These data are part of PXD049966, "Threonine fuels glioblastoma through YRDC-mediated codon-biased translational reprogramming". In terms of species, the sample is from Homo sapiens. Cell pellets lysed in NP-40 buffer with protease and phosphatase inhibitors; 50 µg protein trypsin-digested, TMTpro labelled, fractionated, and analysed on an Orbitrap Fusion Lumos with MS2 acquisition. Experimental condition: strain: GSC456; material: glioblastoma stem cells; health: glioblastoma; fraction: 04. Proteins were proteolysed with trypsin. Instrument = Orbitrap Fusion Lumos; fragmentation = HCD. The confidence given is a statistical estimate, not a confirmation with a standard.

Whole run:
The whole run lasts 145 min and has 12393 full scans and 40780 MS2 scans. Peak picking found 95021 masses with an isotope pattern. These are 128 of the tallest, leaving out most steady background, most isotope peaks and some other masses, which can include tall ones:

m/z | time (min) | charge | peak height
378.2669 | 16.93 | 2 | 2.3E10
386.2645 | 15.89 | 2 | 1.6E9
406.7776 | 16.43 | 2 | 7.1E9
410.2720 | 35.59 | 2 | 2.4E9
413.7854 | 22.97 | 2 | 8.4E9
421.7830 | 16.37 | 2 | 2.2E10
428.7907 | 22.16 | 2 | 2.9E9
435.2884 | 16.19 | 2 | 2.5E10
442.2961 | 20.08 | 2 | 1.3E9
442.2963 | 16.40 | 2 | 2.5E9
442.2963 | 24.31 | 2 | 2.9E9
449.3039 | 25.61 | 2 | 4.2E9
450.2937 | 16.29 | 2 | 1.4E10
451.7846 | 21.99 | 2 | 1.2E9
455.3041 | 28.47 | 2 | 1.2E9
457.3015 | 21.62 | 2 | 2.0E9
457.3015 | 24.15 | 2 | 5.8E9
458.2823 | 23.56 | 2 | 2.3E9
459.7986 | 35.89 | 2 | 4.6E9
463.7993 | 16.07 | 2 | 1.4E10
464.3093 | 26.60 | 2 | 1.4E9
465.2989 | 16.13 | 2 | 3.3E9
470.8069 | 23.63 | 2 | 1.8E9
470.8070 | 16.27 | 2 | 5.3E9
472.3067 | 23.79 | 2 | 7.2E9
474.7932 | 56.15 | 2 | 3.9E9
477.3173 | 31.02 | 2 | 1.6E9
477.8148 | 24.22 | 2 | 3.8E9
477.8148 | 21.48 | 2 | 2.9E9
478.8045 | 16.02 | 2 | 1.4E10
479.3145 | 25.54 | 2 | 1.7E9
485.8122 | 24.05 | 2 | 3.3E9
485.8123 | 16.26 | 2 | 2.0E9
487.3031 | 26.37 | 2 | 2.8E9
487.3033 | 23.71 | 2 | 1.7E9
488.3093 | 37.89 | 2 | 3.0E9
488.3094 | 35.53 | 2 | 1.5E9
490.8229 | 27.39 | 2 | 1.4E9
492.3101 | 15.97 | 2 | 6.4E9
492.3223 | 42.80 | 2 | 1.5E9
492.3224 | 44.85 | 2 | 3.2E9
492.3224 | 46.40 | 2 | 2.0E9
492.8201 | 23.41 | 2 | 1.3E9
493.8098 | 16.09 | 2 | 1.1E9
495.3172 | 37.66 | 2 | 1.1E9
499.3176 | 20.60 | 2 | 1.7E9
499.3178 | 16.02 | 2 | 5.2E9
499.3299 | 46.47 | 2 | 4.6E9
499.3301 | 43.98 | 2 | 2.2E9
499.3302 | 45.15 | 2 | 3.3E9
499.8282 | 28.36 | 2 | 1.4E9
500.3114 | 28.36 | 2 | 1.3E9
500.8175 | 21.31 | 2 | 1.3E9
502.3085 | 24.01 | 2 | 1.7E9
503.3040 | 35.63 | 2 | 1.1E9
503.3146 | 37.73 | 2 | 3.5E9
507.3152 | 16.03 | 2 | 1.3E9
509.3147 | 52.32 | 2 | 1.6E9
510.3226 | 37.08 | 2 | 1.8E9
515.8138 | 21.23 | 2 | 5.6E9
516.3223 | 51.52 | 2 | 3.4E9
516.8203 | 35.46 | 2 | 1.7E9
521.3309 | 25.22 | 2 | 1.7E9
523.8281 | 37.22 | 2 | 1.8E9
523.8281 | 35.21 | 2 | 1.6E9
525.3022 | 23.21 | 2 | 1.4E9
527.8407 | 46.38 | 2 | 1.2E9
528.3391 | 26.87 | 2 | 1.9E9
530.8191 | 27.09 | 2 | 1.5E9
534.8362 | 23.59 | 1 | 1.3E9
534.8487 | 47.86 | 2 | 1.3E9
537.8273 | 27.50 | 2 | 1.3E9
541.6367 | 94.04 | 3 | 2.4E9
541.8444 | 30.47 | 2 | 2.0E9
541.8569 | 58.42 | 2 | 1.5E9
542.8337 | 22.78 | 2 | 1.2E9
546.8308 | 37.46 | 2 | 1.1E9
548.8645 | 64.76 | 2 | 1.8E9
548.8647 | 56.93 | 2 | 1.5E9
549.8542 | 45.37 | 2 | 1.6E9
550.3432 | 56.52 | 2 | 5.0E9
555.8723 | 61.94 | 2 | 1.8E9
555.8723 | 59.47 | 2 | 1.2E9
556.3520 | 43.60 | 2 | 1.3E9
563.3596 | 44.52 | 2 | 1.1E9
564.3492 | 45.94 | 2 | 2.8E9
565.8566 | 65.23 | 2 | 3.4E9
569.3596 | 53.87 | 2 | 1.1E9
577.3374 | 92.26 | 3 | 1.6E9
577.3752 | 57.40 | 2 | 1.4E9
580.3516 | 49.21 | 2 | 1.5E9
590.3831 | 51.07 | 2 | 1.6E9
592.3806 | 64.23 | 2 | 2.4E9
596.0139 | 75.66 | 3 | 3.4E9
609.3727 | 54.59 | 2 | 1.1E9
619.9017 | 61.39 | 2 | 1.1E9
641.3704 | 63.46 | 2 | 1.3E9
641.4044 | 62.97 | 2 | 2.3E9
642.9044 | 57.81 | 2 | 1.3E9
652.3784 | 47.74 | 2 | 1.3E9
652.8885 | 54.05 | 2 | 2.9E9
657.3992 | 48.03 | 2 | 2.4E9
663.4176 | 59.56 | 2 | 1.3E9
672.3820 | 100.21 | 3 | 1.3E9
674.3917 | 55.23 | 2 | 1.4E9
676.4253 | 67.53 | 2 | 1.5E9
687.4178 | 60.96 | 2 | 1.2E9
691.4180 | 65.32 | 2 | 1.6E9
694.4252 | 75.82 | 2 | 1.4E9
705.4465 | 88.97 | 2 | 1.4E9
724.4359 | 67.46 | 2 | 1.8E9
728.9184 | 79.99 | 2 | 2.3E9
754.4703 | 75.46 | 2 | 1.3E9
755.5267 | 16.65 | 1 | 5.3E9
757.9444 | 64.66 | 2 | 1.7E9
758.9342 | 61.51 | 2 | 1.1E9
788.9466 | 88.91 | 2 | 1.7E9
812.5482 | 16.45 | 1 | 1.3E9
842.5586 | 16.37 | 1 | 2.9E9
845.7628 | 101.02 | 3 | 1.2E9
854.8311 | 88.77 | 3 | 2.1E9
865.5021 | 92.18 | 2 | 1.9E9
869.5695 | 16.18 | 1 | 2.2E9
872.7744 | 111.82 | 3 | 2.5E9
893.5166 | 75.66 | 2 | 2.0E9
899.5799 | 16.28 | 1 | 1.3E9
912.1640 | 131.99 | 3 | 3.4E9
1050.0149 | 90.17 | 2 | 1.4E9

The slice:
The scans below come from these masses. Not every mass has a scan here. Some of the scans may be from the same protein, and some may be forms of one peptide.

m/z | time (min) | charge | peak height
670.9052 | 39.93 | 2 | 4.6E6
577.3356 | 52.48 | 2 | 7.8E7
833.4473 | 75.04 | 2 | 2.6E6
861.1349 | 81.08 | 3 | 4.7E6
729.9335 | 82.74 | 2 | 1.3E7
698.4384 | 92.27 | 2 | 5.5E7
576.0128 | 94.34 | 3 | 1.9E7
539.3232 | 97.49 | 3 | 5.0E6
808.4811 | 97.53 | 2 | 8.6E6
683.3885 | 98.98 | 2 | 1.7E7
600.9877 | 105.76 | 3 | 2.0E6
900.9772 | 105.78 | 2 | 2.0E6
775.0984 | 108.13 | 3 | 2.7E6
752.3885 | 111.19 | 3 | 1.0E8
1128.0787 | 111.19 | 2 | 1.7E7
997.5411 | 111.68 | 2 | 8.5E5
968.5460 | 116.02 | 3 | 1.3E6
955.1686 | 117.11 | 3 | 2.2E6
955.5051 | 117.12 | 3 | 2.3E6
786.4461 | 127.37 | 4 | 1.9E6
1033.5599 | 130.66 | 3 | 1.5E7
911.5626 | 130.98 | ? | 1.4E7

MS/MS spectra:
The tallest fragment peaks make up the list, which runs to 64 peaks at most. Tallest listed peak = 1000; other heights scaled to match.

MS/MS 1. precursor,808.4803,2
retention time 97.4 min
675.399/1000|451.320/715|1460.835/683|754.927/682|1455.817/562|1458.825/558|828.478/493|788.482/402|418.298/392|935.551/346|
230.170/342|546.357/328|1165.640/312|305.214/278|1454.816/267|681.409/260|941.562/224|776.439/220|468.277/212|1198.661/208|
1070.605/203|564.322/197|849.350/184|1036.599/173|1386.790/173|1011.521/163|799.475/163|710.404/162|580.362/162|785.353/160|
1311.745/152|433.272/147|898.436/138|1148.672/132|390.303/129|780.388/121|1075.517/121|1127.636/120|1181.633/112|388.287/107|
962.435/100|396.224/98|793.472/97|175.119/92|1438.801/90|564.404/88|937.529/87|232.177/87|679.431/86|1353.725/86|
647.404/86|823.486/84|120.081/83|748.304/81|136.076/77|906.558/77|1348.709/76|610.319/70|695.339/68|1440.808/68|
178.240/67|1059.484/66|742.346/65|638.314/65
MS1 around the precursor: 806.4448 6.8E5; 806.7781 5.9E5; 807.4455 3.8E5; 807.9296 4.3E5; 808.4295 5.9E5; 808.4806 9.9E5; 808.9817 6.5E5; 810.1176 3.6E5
Peptide matches:
- (tmtpro)-LQEIFTEK(tmtpro) (prob. 99%)
Protein: Syntaxin-18 (STX18, Q9P2W9)
What each peak is: {"y1 +K(tmtpro)": 451.320, "y2 +E": 580.362, "y3 +T": 681.409, "y4 +F": 828.478, "y5 +I": 941.562, "y6 +E": 1070.605, "y7 +Q": 1198.661, "b1 +(tmtpro)-L": 418.298, "b2 +Q": 546.357, "b3 +E": 675.399, "b4 +I": 788.482, "b5 +F": 935.551, "b6 +T": 1036.599, "b7 +E": 1165.640, "y7-NH3": 1181.633, "a1": 390.303, "a3": 647.404, "precursor-H2O^2": 799.475, "F immonium": 120.081, "cleaved tag": 305.214}

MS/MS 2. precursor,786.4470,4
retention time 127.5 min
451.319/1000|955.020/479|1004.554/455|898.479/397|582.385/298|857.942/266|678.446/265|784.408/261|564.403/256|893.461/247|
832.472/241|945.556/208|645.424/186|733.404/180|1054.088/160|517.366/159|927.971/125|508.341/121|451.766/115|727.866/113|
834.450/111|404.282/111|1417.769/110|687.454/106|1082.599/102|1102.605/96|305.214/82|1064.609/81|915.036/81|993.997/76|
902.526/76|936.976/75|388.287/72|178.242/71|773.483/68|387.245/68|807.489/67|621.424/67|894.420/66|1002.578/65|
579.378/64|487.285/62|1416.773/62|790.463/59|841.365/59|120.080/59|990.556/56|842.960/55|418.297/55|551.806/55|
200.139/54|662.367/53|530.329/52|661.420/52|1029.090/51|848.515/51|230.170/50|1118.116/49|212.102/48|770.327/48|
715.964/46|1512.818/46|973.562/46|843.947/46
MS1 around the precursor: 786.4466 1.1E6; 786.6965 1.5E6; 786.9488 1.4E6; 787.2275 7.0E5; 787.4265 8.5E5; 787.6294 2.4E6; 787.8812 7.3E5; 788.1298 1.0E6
Peptide matches:
- (tmtpro)-VLQQEAEIDSIHQLVVGATENIK(tmtpro) (prob. 99%)
Protein: Syntaxin-18 (STX18, Q9P2W9)
What each peak is: {"y1 +K(tmtpro)": 451.319, "y2 +I": 564.403, "y3 +N": 678.446, "y4 +E": 807.489, "b1 +(tmtpro)-V": 404.282, "b2 +L": 517.366, "b3 +Q": 645.424, "b4 +Q": 773.483, "b5 +E": 902.526, "b6 +A": 973.562, "b7 +E": 1102.605, "b12^2": 834.450, "b13^2 +Q": 898.479, "b14^2 +L": 955.020, "b15^2 +V": 1004.554, "b16^2 +V": 1054.088, "b17^2 +G": 1082.599, "b18^2 +A": 1118.116, "y3-NH3": 661.420, "y4-NH3": 790.463, "b11-H2O": 1512.818, "cleaved tag": 305.214}

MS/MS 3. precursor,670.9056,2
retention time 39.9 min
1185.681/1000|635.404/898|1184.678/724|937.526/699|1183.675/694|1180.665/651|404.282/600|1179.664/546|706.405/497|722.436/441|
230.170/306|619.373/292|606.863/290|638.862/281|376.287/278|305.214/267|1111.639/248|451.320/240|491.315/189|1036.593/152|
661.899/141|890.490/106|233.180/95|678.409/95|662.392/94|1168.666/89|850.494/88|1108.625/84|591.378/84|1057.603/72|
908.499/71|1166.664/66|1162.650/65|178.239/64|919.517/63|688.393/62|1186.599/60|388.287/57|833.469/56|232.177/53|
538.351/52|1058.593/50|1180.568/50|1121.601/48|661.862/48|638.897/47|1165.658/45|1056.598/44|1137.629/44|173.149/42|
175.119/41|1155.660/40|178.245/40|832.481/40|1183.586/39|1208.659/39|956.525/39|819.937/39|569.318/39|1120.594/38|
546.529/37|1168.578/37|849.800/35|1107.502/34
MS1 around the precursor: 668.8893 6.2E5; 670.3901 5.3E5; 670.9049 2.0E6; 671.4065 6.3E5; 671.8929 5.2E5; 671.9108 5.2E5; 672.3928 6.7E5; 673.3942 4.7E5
Peptide matches:
- (tmtpro)-VSQSPSK(tmtpro) (prob. 99%)
Protein: Syntaxin-18 (STX18, Q9P2W9)
What each peak is: {"y1 +K(tmtpro)": 451.320, "y2 +S": 538.351, "y3 +P": 635.404, "y4 +S": 722.436, "y5 +Q": 850.494, "y6 +S": 937.526, "b1 +(tmtpro)-V": 404.282, "b2 +S": 491.315, "b3 +Q": 619.373, "b4 +S": 706.405, "b6 +PS": 890.490, "y5-H2O": 832.481, "y5-NH3": 833.469, "y6-H2O": 919.517, "b4-H2O": 688.393, "a1": 376.287, "a3": 591.378, "a4": 678.409, "precursor-H2O^2": 661.899, "precursor-NH3^2": 662.392, "cleaved tag": 305.214}

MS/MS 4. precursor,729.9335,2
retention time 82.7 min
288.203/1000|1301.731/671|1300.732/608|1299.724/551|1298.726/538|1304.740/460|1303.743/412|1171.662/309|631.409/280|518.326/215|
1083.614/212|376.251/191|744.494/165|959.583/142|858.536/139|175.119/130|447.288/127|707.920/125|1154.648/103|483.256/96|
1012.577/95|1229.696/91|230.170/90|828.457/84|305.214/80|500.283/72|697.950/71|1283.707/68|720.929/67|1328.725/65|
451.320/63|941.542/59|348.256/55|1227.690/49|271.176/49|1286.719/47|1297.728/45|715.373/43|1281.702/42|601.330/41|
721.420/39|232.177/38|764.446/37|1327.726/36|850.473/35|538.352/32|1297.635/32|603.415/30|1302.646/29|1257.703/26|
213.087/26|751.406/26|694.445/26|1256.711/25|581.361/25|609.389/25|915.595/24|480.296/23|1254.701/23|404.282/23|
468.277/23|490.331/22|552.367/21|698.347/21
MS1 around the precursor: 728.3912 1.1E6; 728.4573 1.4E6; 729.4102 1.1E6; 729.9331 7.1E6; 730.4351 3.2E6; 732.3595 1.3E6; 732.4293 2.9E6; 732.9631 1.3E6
Peptide matches:
- (tmtpro)-AAAILNTPDLR (prob. 99%)
Protein: Aspartate aminotransferase, mitochondrial (GOT2, P00505)
What each peak is: {"y1 +R": 175.119, "y2 +L": 288.203, "y4 +PD": 500.283, "y5 +T": 601.330, "y6 +N": 715.373, "y7 +L": 828.457, "y8 +I": 941.542, "y9 +A": 1012.577, "y10 +A": 1083.614, "b1 +(tmtpro)-A": 376.251, "b2 +A": 447.288, "b3 +A": 518.326, "b4 +I": 631.409, "b5 +L": 744.494, "b6 +N": 858.536, "b7 +T": 959.583, "b9 +PD": 1171.662, "y2-NH3": 271.176, "y4-NH3": 483.256, "y6-NH3": 698.347, "a1": 348.256, "a3": 490.331, "a4": 603.415, "precursor-H2O^2": 720.929, "precursor-NH3^2": 721.420, "int PD": 213.087, "cleaved tag": 305.214}

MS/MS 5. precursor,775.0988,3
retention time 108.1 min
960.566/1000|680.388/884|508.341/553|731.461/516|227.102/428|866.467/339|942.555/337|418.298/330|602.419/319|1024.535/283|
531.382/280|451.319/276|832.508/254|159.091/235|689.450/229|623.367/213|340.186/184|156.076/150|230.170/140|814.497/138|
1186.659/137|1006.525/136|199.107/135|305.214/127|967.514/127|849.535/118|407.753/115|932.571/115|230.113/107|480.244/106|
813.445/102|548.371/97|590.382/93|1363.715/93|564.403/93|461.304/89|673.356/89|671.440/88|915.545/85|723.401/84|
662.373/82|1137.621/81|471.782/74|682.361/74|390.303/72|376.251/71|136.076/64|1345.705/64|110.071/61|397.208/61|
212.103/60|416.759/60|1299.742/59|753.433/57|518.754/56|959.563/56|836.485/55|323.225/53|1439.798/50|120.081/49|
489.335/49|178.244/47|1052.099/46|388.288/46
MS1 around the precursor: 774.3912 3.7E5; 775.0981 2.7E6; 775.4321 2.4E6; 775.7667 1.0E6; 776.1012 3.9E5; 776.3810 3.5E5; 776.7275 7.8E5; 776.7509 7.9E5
Peptide matches:
- (tmtpro)-ILAETQPELGTWGDGK(tmtpro) (prob. 99%)
Protein: Syntaxin-18 (STX18, Q9P2W9)
What each peak is: {"y1 +K(tmtpro)": 451.319, "y2 +G": 508.341, "y3 +D": 623.367, "y4 +G": 680.388, "y5 +W": 866.467, "y6 +T": 967.514, "y7 +G": 1024.535, "y8 +L": 1137.621, "y10 +PE": 1363.715, "y10^2": 682.361, "b1 +(tmtpro)-I": 418.298, "b2 +L": 531.382, "b3 +A": 602.419, "b4 +E": 731.461, "b5 +T": 832.508, "b6 +Q": 960.566, "b8 +PE": 1186.659, "b9 +L": 1299.742, "y4-H2O": 662.373, "y7-H2O": 1006.525, "y10-H2O": 1345.705, "y10-H2O^2": 673.356, "b5-H2O": 814.497, "b6-H2O": 942.555, "b11-H2O": 1439.798, "a1": 390.303, "a6": 932.571, "int PE-CO": 199.107, "int TQ-H2O": 212.103, "int PE": 227.102, "int TQ": 230.113, "int PEL": 340.186, "int PELG": 397.208, "W immonium": 159.091, "cleaved tag": 305.214}

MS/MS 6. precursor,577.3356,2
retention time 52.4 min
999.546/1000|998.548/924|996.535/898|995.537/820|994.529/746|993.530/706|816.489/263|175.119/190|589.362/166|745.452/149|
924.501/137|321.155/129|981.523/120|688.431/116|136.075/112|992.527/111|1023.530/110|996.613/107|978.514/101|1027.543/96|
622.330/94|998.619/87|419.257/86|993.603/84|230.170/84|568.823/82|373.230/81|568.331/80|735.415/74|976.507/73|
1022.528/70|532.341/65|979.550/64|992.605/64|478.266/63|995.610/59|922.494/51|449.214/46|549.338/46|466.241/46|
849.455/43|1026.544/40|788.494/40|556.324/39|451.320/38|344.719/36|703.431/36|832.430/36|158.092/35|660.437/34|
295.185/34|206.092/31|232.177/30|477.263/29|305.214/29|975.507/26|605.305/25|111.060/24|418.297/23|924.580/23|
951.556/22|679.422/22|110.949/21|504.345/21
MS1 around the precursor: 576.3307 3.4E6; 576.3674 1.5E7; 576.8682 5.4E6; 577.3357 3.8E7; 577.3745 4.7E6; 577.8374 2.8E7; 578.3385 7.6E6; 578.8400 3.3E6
Peptide matches:
- (tmtpro)-NLGVGAYR (prob. 99%)
Protein: Aspartate aminotransferase, mitochondrial (GOT2, P00505) (or a close relative)
What each peak is: {"y1 +R": 175.119, "y4 +GAY": 466.241, "y6 +GV": 622.330, "y7 +L": 735.415, "b1 +(tmtpro)-N": 419.257, "b2 +L": 532.341, "b3 +G": 589.362, "b4 +V": 688.431, "b5 +G": 745.452, "b6 +A": 816.489, "b7 +Y": 979.550, "y1-NH3": 158.092, "y2-NH3": 321.155, "y4-NH3": 449.214, "y6-NH3": 605.305, "a2": 504.345, "a4": 660.437, "a6": 788.494, "a7": 951.556, "precursor-H2O^2": 568.331, "precursor-NH3^2": 568.823, "Y immonium": 136.075, "cleaved tag": 305.214}

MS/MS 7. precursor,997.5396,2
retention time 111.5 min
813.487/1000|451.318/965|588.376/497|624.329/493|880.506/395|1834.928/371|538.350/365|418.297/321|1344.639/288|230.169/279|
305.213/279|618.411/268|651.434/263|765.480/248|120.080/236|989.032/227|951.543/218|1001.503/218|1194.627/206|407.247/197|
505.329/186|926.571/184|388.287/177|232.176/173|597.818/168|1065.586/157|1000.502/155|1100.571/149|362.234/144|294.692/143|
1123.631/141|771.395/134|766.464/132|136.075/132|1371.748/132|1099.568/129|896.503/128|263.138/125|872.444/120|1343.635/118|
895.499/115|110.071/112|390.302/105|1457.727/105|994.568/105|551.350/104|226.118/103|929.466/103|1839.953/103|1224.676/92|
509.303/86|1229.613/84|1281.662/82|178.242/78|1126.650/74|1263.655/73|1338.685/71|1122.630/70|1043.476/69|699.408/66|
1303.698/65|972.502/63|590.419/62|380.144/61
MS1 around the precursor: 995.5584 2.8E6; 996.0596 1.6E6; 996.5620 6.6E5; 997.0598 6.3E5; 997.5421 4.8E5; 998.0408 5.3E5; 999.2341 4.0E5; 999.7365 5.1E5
Peptide matches:
- (tmtpro)-GFDFTGAVEDISK(tmtpro) (prob. 99%)
Protein: Aspartate aminotransferase, mitochondrial (GOT2, P00505)
What each peak is: {"y1 +K(tmtpro)": 451.318, "y2 +S": 538.350, "y3 +I": 651.434, "y4 +D": 766.464, "y5 +E": 895.499, "y6 +V": 994.568, "y8 +GA": 1122.630, "b1 +(tmtpro)-G": 362.234, "b2 +F": 509.303, "b3 +D": 624.329, "b4 +F": 771.395, "b5 +T": 872.444, "b6 +G": 929.466, "b7 +A": 1000.502, "b8 +V": 1099.568, "b10 +ED": 1343.635, "a7": 972.502, "precursor-NH3^2": 989.032, "F immonium": 120.080, "cleaved tag": 305.213, "y5 iso1": 896.503, "b8 iso1": 1100.571}

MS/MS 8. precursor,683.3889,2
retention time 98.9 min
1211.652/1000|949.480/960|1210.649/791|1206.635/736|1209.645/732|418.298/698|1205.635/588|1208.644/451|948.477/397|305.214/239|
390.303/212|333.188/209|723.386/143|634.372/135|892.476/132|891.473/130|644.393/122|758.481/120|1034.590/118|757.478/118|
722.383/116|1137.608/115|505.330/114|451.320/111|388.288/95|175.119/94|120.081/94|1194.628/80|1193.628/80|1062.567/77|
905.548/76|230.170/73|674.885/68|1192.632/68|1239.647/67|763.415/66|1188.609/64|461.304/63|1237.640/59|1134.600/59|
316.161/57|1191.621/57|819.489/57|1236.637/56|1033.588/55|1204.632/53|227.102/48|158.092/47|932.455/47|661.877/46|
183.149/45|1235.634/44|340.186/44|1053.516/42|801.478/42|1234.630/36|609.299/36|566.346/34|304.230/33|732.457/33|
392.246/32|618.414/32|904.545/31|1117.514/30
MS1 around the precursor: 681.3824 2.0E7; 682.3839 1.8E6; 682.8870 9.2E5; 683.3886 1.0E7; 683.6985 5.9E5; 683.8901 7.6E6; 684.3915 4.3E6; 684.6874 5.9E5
Peptide matches:
- (tmtpro)-LPELFETGR (prob. 99%)
Protein: Immunoglobulin-binding protein 1 (IGBP1, P78318)
What each peak is: {"y1 +R": 175.119, "y3 +TG": 333.188, "y5 +FE": 609.299, "y6 +L": 722.383, "y8 +PE": 948.477, "b1 +(tmtpro)-L": 418.298, "b3 +PE": 644.393, "b4 +L": 757.478, "b5 +F": 904.545, "b6 +E": 1033.588, "y1-NH3": 158.092, "y3-NH3": 316.161, "a1": 390.303, "int PEL": 340.186, "F immonium": 120.081, "cleaved tag": 305.214}

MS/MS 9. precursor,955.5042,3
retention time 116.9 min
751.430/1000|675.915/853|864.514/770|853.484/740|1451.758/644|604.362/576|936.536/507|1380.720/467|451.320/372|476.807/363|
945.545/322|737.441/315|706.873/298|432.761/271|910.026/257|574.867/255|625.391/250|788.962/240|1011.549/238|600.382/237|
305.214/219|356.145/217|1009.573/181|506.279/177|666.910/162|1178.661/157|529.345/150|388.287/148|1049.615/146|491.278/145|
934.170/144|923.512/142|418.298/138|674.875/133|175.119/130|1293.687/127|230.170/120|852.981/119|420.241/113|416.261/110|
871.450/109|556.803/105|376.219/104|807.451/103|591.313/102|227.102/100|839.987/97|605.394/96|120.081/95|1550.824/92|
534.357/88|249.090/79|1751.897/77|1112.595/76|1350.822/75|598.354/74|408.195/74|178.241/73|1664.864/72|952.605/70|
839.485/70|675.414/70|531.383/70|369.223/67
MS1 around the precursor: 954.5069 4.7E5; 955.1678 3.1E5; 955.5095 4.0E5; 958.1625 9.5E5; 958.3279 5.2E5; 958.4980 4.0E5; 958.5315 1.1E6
Peptide matches:
- (tmtpro)-DAIFIM(ox)TSNVASDEIAQHALQLR with an M+1 precursor (prob. 99%)
Protein: Mitochondrial disaggregase (CLPB, Q9H078)
What each peak is: {"y1 +R": 175.119, "y3 +QL": 416.261, "y4 +L": 529.345, "y5 +A": 600.382, "y6 +H": 737.441, "y6^2": 369.223, "y8 +AQ": 936.536, "y9 +I": 1049.615, "y10 +E": 1178.661, "y11 +D": 1293.687, "y12 +S": 1380.720, "y13 +A": 1451.758, "y14 +V": 1550.824, "y15 +N": 1664.864, "y16 +S": 1751.897, "b1 +(tmtpro)-D": 420.241, "b2 +A": 491.278, "b3 +I": 604.362, "b4 +F": 751.430, "b5 +I": 864.514, "b6 +M(ox)": 1011.549, "b7 +T": 1112.595, "int M(ox)T": 249.090, "int FIM(ox)": 408.195, "F immonium": 120.081, "cleaved tag": 305.214}

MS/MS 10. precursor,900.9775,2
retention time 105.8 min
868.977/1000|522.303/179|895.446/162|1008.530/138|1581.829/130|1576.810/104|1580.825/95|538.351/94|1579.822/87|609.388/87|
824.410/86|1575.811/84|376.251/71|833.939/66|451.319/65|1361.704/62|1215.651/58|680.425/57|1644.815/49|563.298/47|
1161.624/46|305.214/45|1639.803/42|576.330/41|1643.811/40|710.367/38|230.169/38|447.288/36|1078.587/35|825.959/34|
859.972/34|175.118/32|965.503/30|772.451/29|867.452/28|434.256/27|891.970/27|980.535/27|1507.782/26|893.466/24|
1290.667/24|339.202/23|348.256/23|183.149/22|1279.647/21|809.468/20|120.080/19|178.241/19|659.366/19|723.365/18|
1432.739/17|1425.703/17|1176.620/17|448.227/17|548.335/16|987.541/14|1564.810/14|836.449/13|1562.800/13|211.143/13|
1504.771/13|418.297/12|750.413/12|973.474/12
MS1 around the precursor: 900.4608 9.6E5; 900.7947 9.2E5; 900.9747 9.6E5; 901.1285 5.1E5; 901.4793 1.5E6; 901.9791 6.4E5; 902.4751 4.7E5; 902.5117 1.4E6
Peptide matches:
- (tmtpro)-AAEM(ox)LSQLDLFSR (prob. 99%)
Protein: Immunoglobulin-binding protein 1 (IGBP1, P78318)
What each peak is: {"y1 +R": 175.118, "y4 +LFS": 522.303, "y6 +LD": 750.413, "y8 +SQ": 965.503, "y9 +L": 1078.587, "y12 +AEM(ox)": 1425.703, "b1 +(tmtpro)-A": 376.251, "b2 +A": 447.288, "b3 +E": 576.330, "b4 +M(ox)": 723.365, "b5 +L": 836.449, "b9": 1279.647, "y10-CH4SO": 1161.624, "y11-CH4SO": 1290.667, "y12-CH4SO": 1361.704, "b4-CH4SO": 659.366, "b5-CH4SO": 772.451, "b7-CH4SO": 987.541, "b9-CH4SO": 1215.651, "a1": 348.256, "a3": 548.335, "precursor-CH4SO^2": 868.977, "precursor-H2O^2": 891.970, "F immonium": 120.080, "cleaved tag": 305.214}

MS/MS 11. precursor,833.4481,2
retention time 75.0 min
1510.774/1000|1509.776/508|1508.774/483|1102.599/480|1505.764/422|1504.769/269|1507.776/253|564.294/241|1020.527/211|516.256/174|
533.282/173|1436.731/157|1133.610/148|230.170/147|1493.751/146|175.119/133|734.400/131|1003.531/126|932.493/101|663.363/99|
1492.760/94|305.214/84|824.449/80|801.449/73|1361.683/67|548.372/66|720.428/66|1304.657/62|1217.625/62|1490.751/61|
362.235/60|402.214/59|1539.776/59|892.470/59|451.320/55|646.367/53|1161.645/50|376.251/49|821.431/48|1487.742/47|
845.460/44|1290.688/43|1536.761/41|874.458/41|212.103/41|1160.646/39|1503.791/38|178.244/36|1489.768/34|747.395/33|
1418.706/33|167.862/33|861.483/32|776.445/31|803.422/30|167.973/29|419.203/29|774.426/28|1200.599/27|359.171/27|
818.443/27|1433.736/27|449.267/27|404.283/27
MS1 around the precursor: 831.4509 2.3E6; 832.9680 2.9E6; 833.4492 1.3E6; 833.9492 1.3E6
Peptide matches:
- (tmtpro)-GSDVASAQLPNFR (prob. 99%)
Protein: 28S rRNA (uridine-N(3))-methyltransferase (SPOUT1, Q5T280)
What each peak is: {"y1 +R": 175.119, "y4 +PNF": 533.282, "y5 +L": 646.367, "y6 +Q": 774.426, "y7 +A": 845.460, "y8 +S": 932.493, "y9 +A": 1003.531, "y10 +V": 1102.599, "y11 +D": 1217.625, "y12 +S": 1304.657, "b1 +(tmtpro)-G": 362.235, "b2 +S": 449.267, "b3 +D": 564.294, "b4 +V": 663.363, "b5 +A": 734.400, "b6 +S": 821.431, "b7 +A": 892.470, "b8 +Q": 1020.527, "b9 +L": 1133.610, "y3-NH3": 419.203, "y4-NH3": 516.256, "y11-NH3": 1200.599, "b6-H2O": 803.422, "b7-H2O": 874.458, "precursor-H2O^2": 824.449, "int PNF": 359.171, "cleaved tag": 305.214}

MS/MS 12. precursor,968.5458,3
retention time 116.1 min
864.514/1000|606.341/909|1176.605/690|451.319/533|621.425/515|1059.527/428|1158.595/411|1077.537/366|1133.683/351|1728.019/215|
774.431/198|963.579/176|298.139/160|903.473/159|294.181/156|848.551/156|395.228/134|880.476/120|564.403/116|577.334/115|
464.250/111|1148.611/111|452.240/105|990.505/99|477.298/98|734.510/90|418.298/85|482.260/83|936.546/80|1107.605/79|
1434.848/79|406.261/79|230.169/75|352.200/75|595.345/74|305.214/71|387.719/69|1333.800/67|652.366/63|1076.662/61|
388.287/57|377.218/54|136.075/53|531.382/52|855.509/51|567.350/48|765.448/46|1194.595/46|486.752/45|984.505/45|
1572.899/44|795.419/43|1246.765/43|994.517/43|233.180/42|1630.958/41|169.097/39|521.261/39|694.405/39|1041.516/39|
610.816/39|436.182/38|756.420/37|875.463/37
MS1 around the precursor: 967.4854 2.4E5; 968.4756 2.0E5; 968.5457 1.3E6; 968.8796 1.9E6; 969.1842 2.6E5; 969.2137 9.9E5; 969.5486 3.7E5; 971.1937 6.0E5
Peptide matches:
- (tmtpro)-TAEPAESSVPPVTSIGIDNLGLK(tmtpro) (prob. 99%)
Protein: Solute carrier family 35 member F2 (SLC35F2, Q8IXU6)
What each peak is: {"y1 +K(tmtpro)": 451.319, "y2 +L": 564.403, "y3 +G": 621.425, "y4 +L": 734.510, "y5 +N": 848.551, "y6 +D": 963.579, "y7 +I": 1076.662, "y8 +G": 1133.683, "y8^2": 567.350, "y9 +I": 1246.765, "y10 +S": 1333.800, "y11 +T": 1434.848, "y13 +PV": 1630.958, "y14 +P": 1728.019, "y14^2": 864.514, "b1 +(tmtpro)-T": 406.261, "b2 +A": 477.298, "b3 +E": 606.341, "b5 +PA": 774.431, "b6 +E": 903.473, "b7 +S": 990.505, "b8 +S": 1077.537, "b9 +V": 1176.605, "y14-H2O^2": 855.509, "b5-H2O": 756.420, "b8-H2O": 1059.527, "b9-H2O": 1158.595, "a9": 1148.611, "int PA": 169.097, "int VPP": 294.181, "int AEP": 298.139, "int PPVT": 395.228, "int PPVTS": 482.260, "int PPVTSI": 595.345, "cleaved tag": 305.214}

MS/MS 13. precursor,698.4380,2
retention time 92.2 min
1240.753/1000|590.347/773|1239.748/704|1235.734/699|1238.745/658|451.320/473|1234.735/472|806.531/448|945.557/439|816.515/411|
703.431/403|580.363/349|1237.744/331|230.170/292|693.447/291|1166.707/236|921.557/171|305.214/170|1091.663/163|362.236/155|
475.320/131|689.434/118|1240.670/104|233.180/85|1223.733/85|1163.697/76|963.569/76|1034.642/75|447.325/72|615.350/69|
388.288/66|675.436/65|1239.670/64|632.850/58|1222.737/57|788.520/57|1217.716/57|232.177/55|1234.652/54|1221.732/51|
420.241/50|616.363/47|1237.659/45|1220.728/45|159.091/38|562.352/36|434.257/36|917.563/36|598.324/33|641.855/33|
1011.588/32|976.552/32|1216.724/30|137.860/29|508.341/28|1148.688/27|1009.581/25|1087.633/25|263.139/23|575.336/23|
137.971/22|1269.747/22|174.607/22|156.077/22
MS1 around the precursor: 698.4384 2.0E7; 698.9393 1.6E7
Peptide matches:
- (tmtpro)-GLDLLEK(tmtpro) (prob. 45%)
- (tmtpro)-GIDILEK(tmtpro) (prob. 45%)
Protein: Immunoglobulin-binding protein 1 (IGBP1, P78318) (or a close relative)
What each peak is, assuming the first: {"y1 +K(tmtpro)": 451.320, "y2 +E": 580.363, "y3 +L": 693.447, "y4 +L": 806.531, "y5 +D": 921.557, "y6 +L": 1034.642, "b1 +(tmtpro)-G": 362.236, "b2 +L": 475.320, "b3 +D": 590.347, "b4 +L": 703.431, "b5 +L": 816.515, "b6 +E": 945.557, "y3-H2O": 675.436, "y4-H2O": 788.520, "a2": 447.325, "a3": 562.352, "a6": 917.563, "precursor-H2O^2": 689.434, "cleaved tag": 305.214}

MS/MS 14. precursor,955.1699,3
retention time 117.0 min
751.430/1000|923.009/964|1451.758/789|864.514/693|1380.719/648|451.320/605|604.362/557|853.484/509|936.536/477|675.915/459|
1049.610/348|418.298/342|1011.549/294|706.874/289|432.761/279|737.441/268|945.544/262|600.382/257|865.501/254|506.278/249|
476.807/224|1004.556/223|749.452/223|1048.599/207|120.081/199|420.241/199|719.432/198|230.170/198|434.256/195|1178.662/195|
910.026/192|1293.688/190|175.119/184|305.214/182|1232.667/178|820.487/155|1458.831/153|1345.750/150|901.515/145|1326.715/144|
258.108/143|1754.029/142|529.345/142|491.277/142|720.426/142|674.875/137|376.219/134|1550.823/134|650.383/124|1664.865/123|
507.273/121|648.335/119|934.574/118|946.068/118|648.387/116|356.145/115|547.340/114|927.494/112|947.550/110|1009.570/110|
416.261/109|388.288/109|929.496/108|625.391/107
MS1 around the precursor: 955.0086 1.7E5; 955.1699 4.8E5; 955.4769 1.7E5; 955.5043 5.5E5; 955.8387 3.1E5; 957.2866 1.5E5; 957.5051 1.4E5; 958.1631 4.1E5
Peptide matches:
- (tmtpro)-DAIFIM(ox)TSNVASDEIAQHALQLR (prob. 99%)
Protein: Mitochondrial disaggregase (CLPB, Q9H078)
What each peak is: {"y1 +R": 175.119, "y3 +QL": 416.261, "y4 +L": 529.345, "y5 +A": 600.382, "y6 +H": 737.441, "y7 +Q": 865.501, "y8 +A": 936.536, "y10 +EI": 1178.662, "y11 +D": 1293.688, "y12 +S": 1380.719, "y13 +A": 1451.758, "y14 +V": 1550.823, "y15 +N": 1664.865, "b1 +(tmtpro)-D": 420.241, "b2 +A": 491.277, "b3 +I": 604.362, "b4 +F": 751.430, "b5 +I": 864.514, "b6 +M(ox)": 1011.549, "b6-CH4SO": 947.550, "b7-CH4SO": 1048.599, "F immonium": 120.081, "cleaved tag": 305.214}

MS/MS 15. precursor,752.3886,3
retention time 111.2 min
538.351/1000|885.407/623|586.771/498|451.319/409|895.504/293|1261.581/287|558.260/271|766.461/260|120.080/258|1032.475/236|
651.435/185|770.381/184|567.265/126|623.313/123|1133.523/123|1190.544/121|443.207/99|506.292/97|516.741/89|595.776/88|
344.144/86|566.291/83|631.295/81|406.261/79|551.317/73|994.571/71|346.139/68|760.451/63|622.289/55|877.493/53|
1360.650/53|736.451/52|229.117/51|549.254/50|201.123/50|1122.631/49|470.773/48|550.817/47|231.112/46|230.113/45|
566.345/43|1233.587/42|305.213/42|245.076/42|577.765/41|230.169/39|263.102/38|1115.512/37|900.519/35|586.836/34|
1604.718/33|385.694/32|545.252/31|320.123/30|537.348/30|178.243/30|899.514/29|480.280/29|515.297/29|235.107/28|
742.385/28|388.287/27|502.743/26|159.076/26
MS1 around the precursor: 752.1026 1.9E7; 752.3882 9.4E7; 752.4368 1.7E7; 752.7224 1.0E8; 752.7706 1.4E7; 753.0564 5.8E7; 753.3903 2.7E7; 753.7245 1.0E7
Relative to scan 7, the neutral mass is about 261.08 Da heavier. Shared peaks include scan 7's y1, y2, y3, y4, y5, y6 and y8. Shifted by that mass: that scan's b1 to 623.313 (b3 here), b2 to 770.381 (b4 here), b3 to 885.407 (b5 here), b4 to 1032.475 (b6 here), b5 to 1133.523 (b7 here).
Peptide matches:
- (tmtpro)-TC(cam)GFDFTGAVEDISK(tmtpro) (prob. 99%)
Protein: Aspartate aminotransferase, mitochondrial (GOT2, P00505)
What each peak is: {"y1 +K(tmtpro)": 451.319, "y2 +S": 538.351, "y3 +I": 651.435, "y4 +D": 766.461, "y5 +E": 895.504, "y6 +V": 994.571, "y8 +GA": 1122.631, "b1 +(tmtpro)-T": 406.261, "b2 +C(cam)": 566.291, "b3 +G": 623.313, "b4 +F": 770.381, "b5 +D": 885.407, "b6 +F": 1032.475, "b7 +T": 1133.523, "b8 +G": 1190.544, "b9 +A": 1261.581, "b10 +V": 1360.650, "b12 +ED": 1604.718, "y5-H2O": 877.493, "b7-H2O": 1115.512, "a4": 742.385, "a9": 1233.587, "int TG": 159.076, "int IS": 201.123, "int VE": 229.117, "int TGA": 230.113, "int FD-CO": 235.107, "int ED": 245.076, "int FD": 263.102, "int GFD": 320.123, "int VED": 344.144, "F immonium": 120.080, "cleaved tag": 305.213}

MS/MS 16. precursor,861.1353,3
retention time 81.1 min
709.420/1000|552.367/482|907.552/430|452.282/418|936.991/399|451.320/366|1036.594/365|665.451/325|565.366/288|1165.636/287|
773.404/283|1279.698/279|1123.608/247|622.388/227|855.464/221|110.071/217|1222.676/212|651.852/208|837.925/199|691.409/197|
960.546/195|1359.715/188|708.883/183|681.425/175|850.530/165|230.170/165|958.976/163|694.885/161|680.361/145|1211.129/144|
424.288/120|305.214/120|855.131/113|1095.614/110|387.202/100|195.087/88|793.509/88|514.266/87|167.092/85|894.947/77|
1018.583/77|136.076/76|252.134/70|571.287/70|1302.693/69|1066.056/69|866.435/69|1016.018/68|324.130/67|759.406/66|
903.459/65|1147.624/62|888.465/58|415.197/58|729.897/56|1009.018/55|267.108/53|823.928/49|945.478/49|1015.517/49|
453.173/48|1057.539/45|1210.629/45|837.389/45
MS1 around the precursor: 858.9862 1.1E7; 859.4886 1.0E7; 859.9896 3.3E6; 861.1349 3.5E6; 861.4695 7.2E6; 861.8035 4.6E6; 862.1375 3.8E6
Peptide matches:
- (tmtpro)-FIGSPPGYVGHEEGGQLTK(tmtpro) (prob. 99%)
Protein: Mitochondrial disaggregase (CLPB, Q9H078)
What each peak is: {"y1 +K(tmtpro)": 451.320, "y2 +T": 552.367, "y3 +L": 665.451, "y4 +Q": 793.509, "y5 +G": 850.530, "y6 +G": 907.552, "y7 +E": 1036.594, "y8 +E": 1165.636, "y9 +H": 1302.693, "y9^2": 651.852, "y10 +G": 1359.715, "y10^2": 680.361, "y11^2 +V": 729.897, "y14^2 +PGY": 888.465, "y15^2 +P": 936.991, "y17^2 +GS": 1009.018, "b1 +(tmtpro)-F": 452.282, "b2 +I": 565.366, "b3 +G": 622.388, "b4 +S": 709.420, "b7 +PPG": 960.546, "b8 +Y": 1123.608, "b9 +V": 1222.676, "b10 +G": 1279.698, "b11^2 +H": 708.883, "b12^2 +E": 773.404, "b13^2 +E": 837.925, "b14^2 +G": 866.435, "b15^2 +G": 894.947, "b16^2 +Q": 958.976, "b17^2 +L": 1015.517, "y7-H2O": 1018.583, "y8-H2O": 1147.624, "b4-H2O": 691.409, "a1": 424.288, "a4": 681.425, "a8": 1095.614, "precursor-H2O^3": 855.131, "precursor-NH3^3": 855.464, "int GH-CO": 167.092, "int GH": 195.087, "int PPG": 252.134, "int HE": 267.108, "int GHE": 324.130, "int PPGY": 415.197, "int GHEE": 453.173, "int PPGYV": 514.266, "int PPGYVG": 571.287, "H immonium": 110.071, "Y immonium": 136.076, "cleaved tag": 305.214, "b17^2 iso1": 1016.018}

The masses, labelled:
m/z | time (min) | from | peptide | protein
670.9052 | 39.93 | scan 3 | (tmtpro)-VSQSPSK(tmtpro) | STX18
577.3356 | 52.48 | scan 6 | (tmtpro)-NLGVGAYR | GOT2 (or a close relative)
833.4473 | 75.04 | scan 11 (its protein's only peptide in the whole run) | (tmtpro)-GSDVASAQLPNFR | SPOUT1 (rests on one peptide)
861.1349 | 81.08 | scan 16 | (tmtpro)-FIGSPPGYVGHEEGGQLTK(tmtpro) | CLPB
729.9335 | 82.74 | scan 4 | (tmtpro)-AAAILNTPDLR | GOT2
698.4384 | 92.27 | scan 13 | (tmtpro)-GLDLLEK(tmtpro) (I or L uncertain) | IGBP1 (or a close relative)
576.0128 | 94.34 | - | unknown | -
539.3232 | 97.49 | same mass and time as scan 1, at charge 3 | (tmtpro)-LQEIFTEK(tmtpro) | STX18
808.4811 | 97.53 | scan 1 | (tmtpro)-LQEIFTEK(tmtpro) | STX18
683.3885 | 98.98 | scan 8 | (tmtpro)-LPELFETGR | IGBP1
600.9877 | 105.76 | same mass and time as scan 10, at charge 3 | (tmtpro)-AAEM(ox)LSQLDLFSR | IGBP1
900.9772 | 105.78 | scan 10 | (tmtpro)-AAEM(ox)LSQLDLFSR | IGBP1
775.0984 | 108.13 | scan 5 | (tmtpro)-ILAETQPELGTWGDGK(tmtpro) | STX18
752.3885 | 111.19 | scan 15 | (tmtpro)-TC(cam)GFDFTGAVEDISK(tmtpro) | GOT2
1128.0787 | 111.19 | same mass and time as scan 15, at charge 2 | (tmtpro)-TC(cam)GFDFTGAVEDISK(tmtpro) | GOT2
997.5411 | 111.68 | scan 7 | (tmtpro)-GFDFTGAVEDISK(tmtpro) | GOT2
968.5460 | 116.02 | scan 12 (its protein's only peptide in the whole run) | (tmtpro)-TAEPAESSVPPVTSIGIDNLGLK(tmtpro) | SLC35F2 (rests on one peptide)
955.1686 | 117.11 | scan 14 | (tmtpro)-DAIFIM(ox)TSNVASDEIAQHALQLR | CLPB
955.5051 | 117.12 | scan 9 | (tmtpro)-DAIFIM(ox)TSNVASDEIAQHALQLR with an M+1 precursor | CLPB
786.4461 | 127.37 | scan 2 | (tmtpro)-VLQQEAEIDSIHQLVVGATENIK(tmtpro) | STX18
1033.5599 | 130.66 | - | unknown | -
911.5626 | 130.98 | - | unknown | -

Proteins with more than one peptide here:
- Scans 1, 2, 3 and 5: 4 peptides of Syntaxin-18 (STX18, Q9P2W9). These scans cover residues 186-192, 207-222 and 266-296 of its 335 residues.
- Scans 4, 6, 7 and 15: 4 peptides of Aspartate aminotransferase, mitochondrial (GOT2, P00505). These scans cover residues 61-68, 186-200 and 327-337 of its 430 residues. 1 of the peptides could also come from a close relative.
- Scans 8, 10 and 13: 3 peptides of Immunoglobulin-binding protein 1 (IGBP1, P78318). These scans cover residues 12-20 and 45-64 of its 339 residues. 1 of the peptides could also come from a close relative.
- Scans 9, 14 and 16: 2 peptides of Mitochondrial disaggregase (CLPB, Q9H078). These scans cover residues 423-441 and 488-510 of its 707 residues.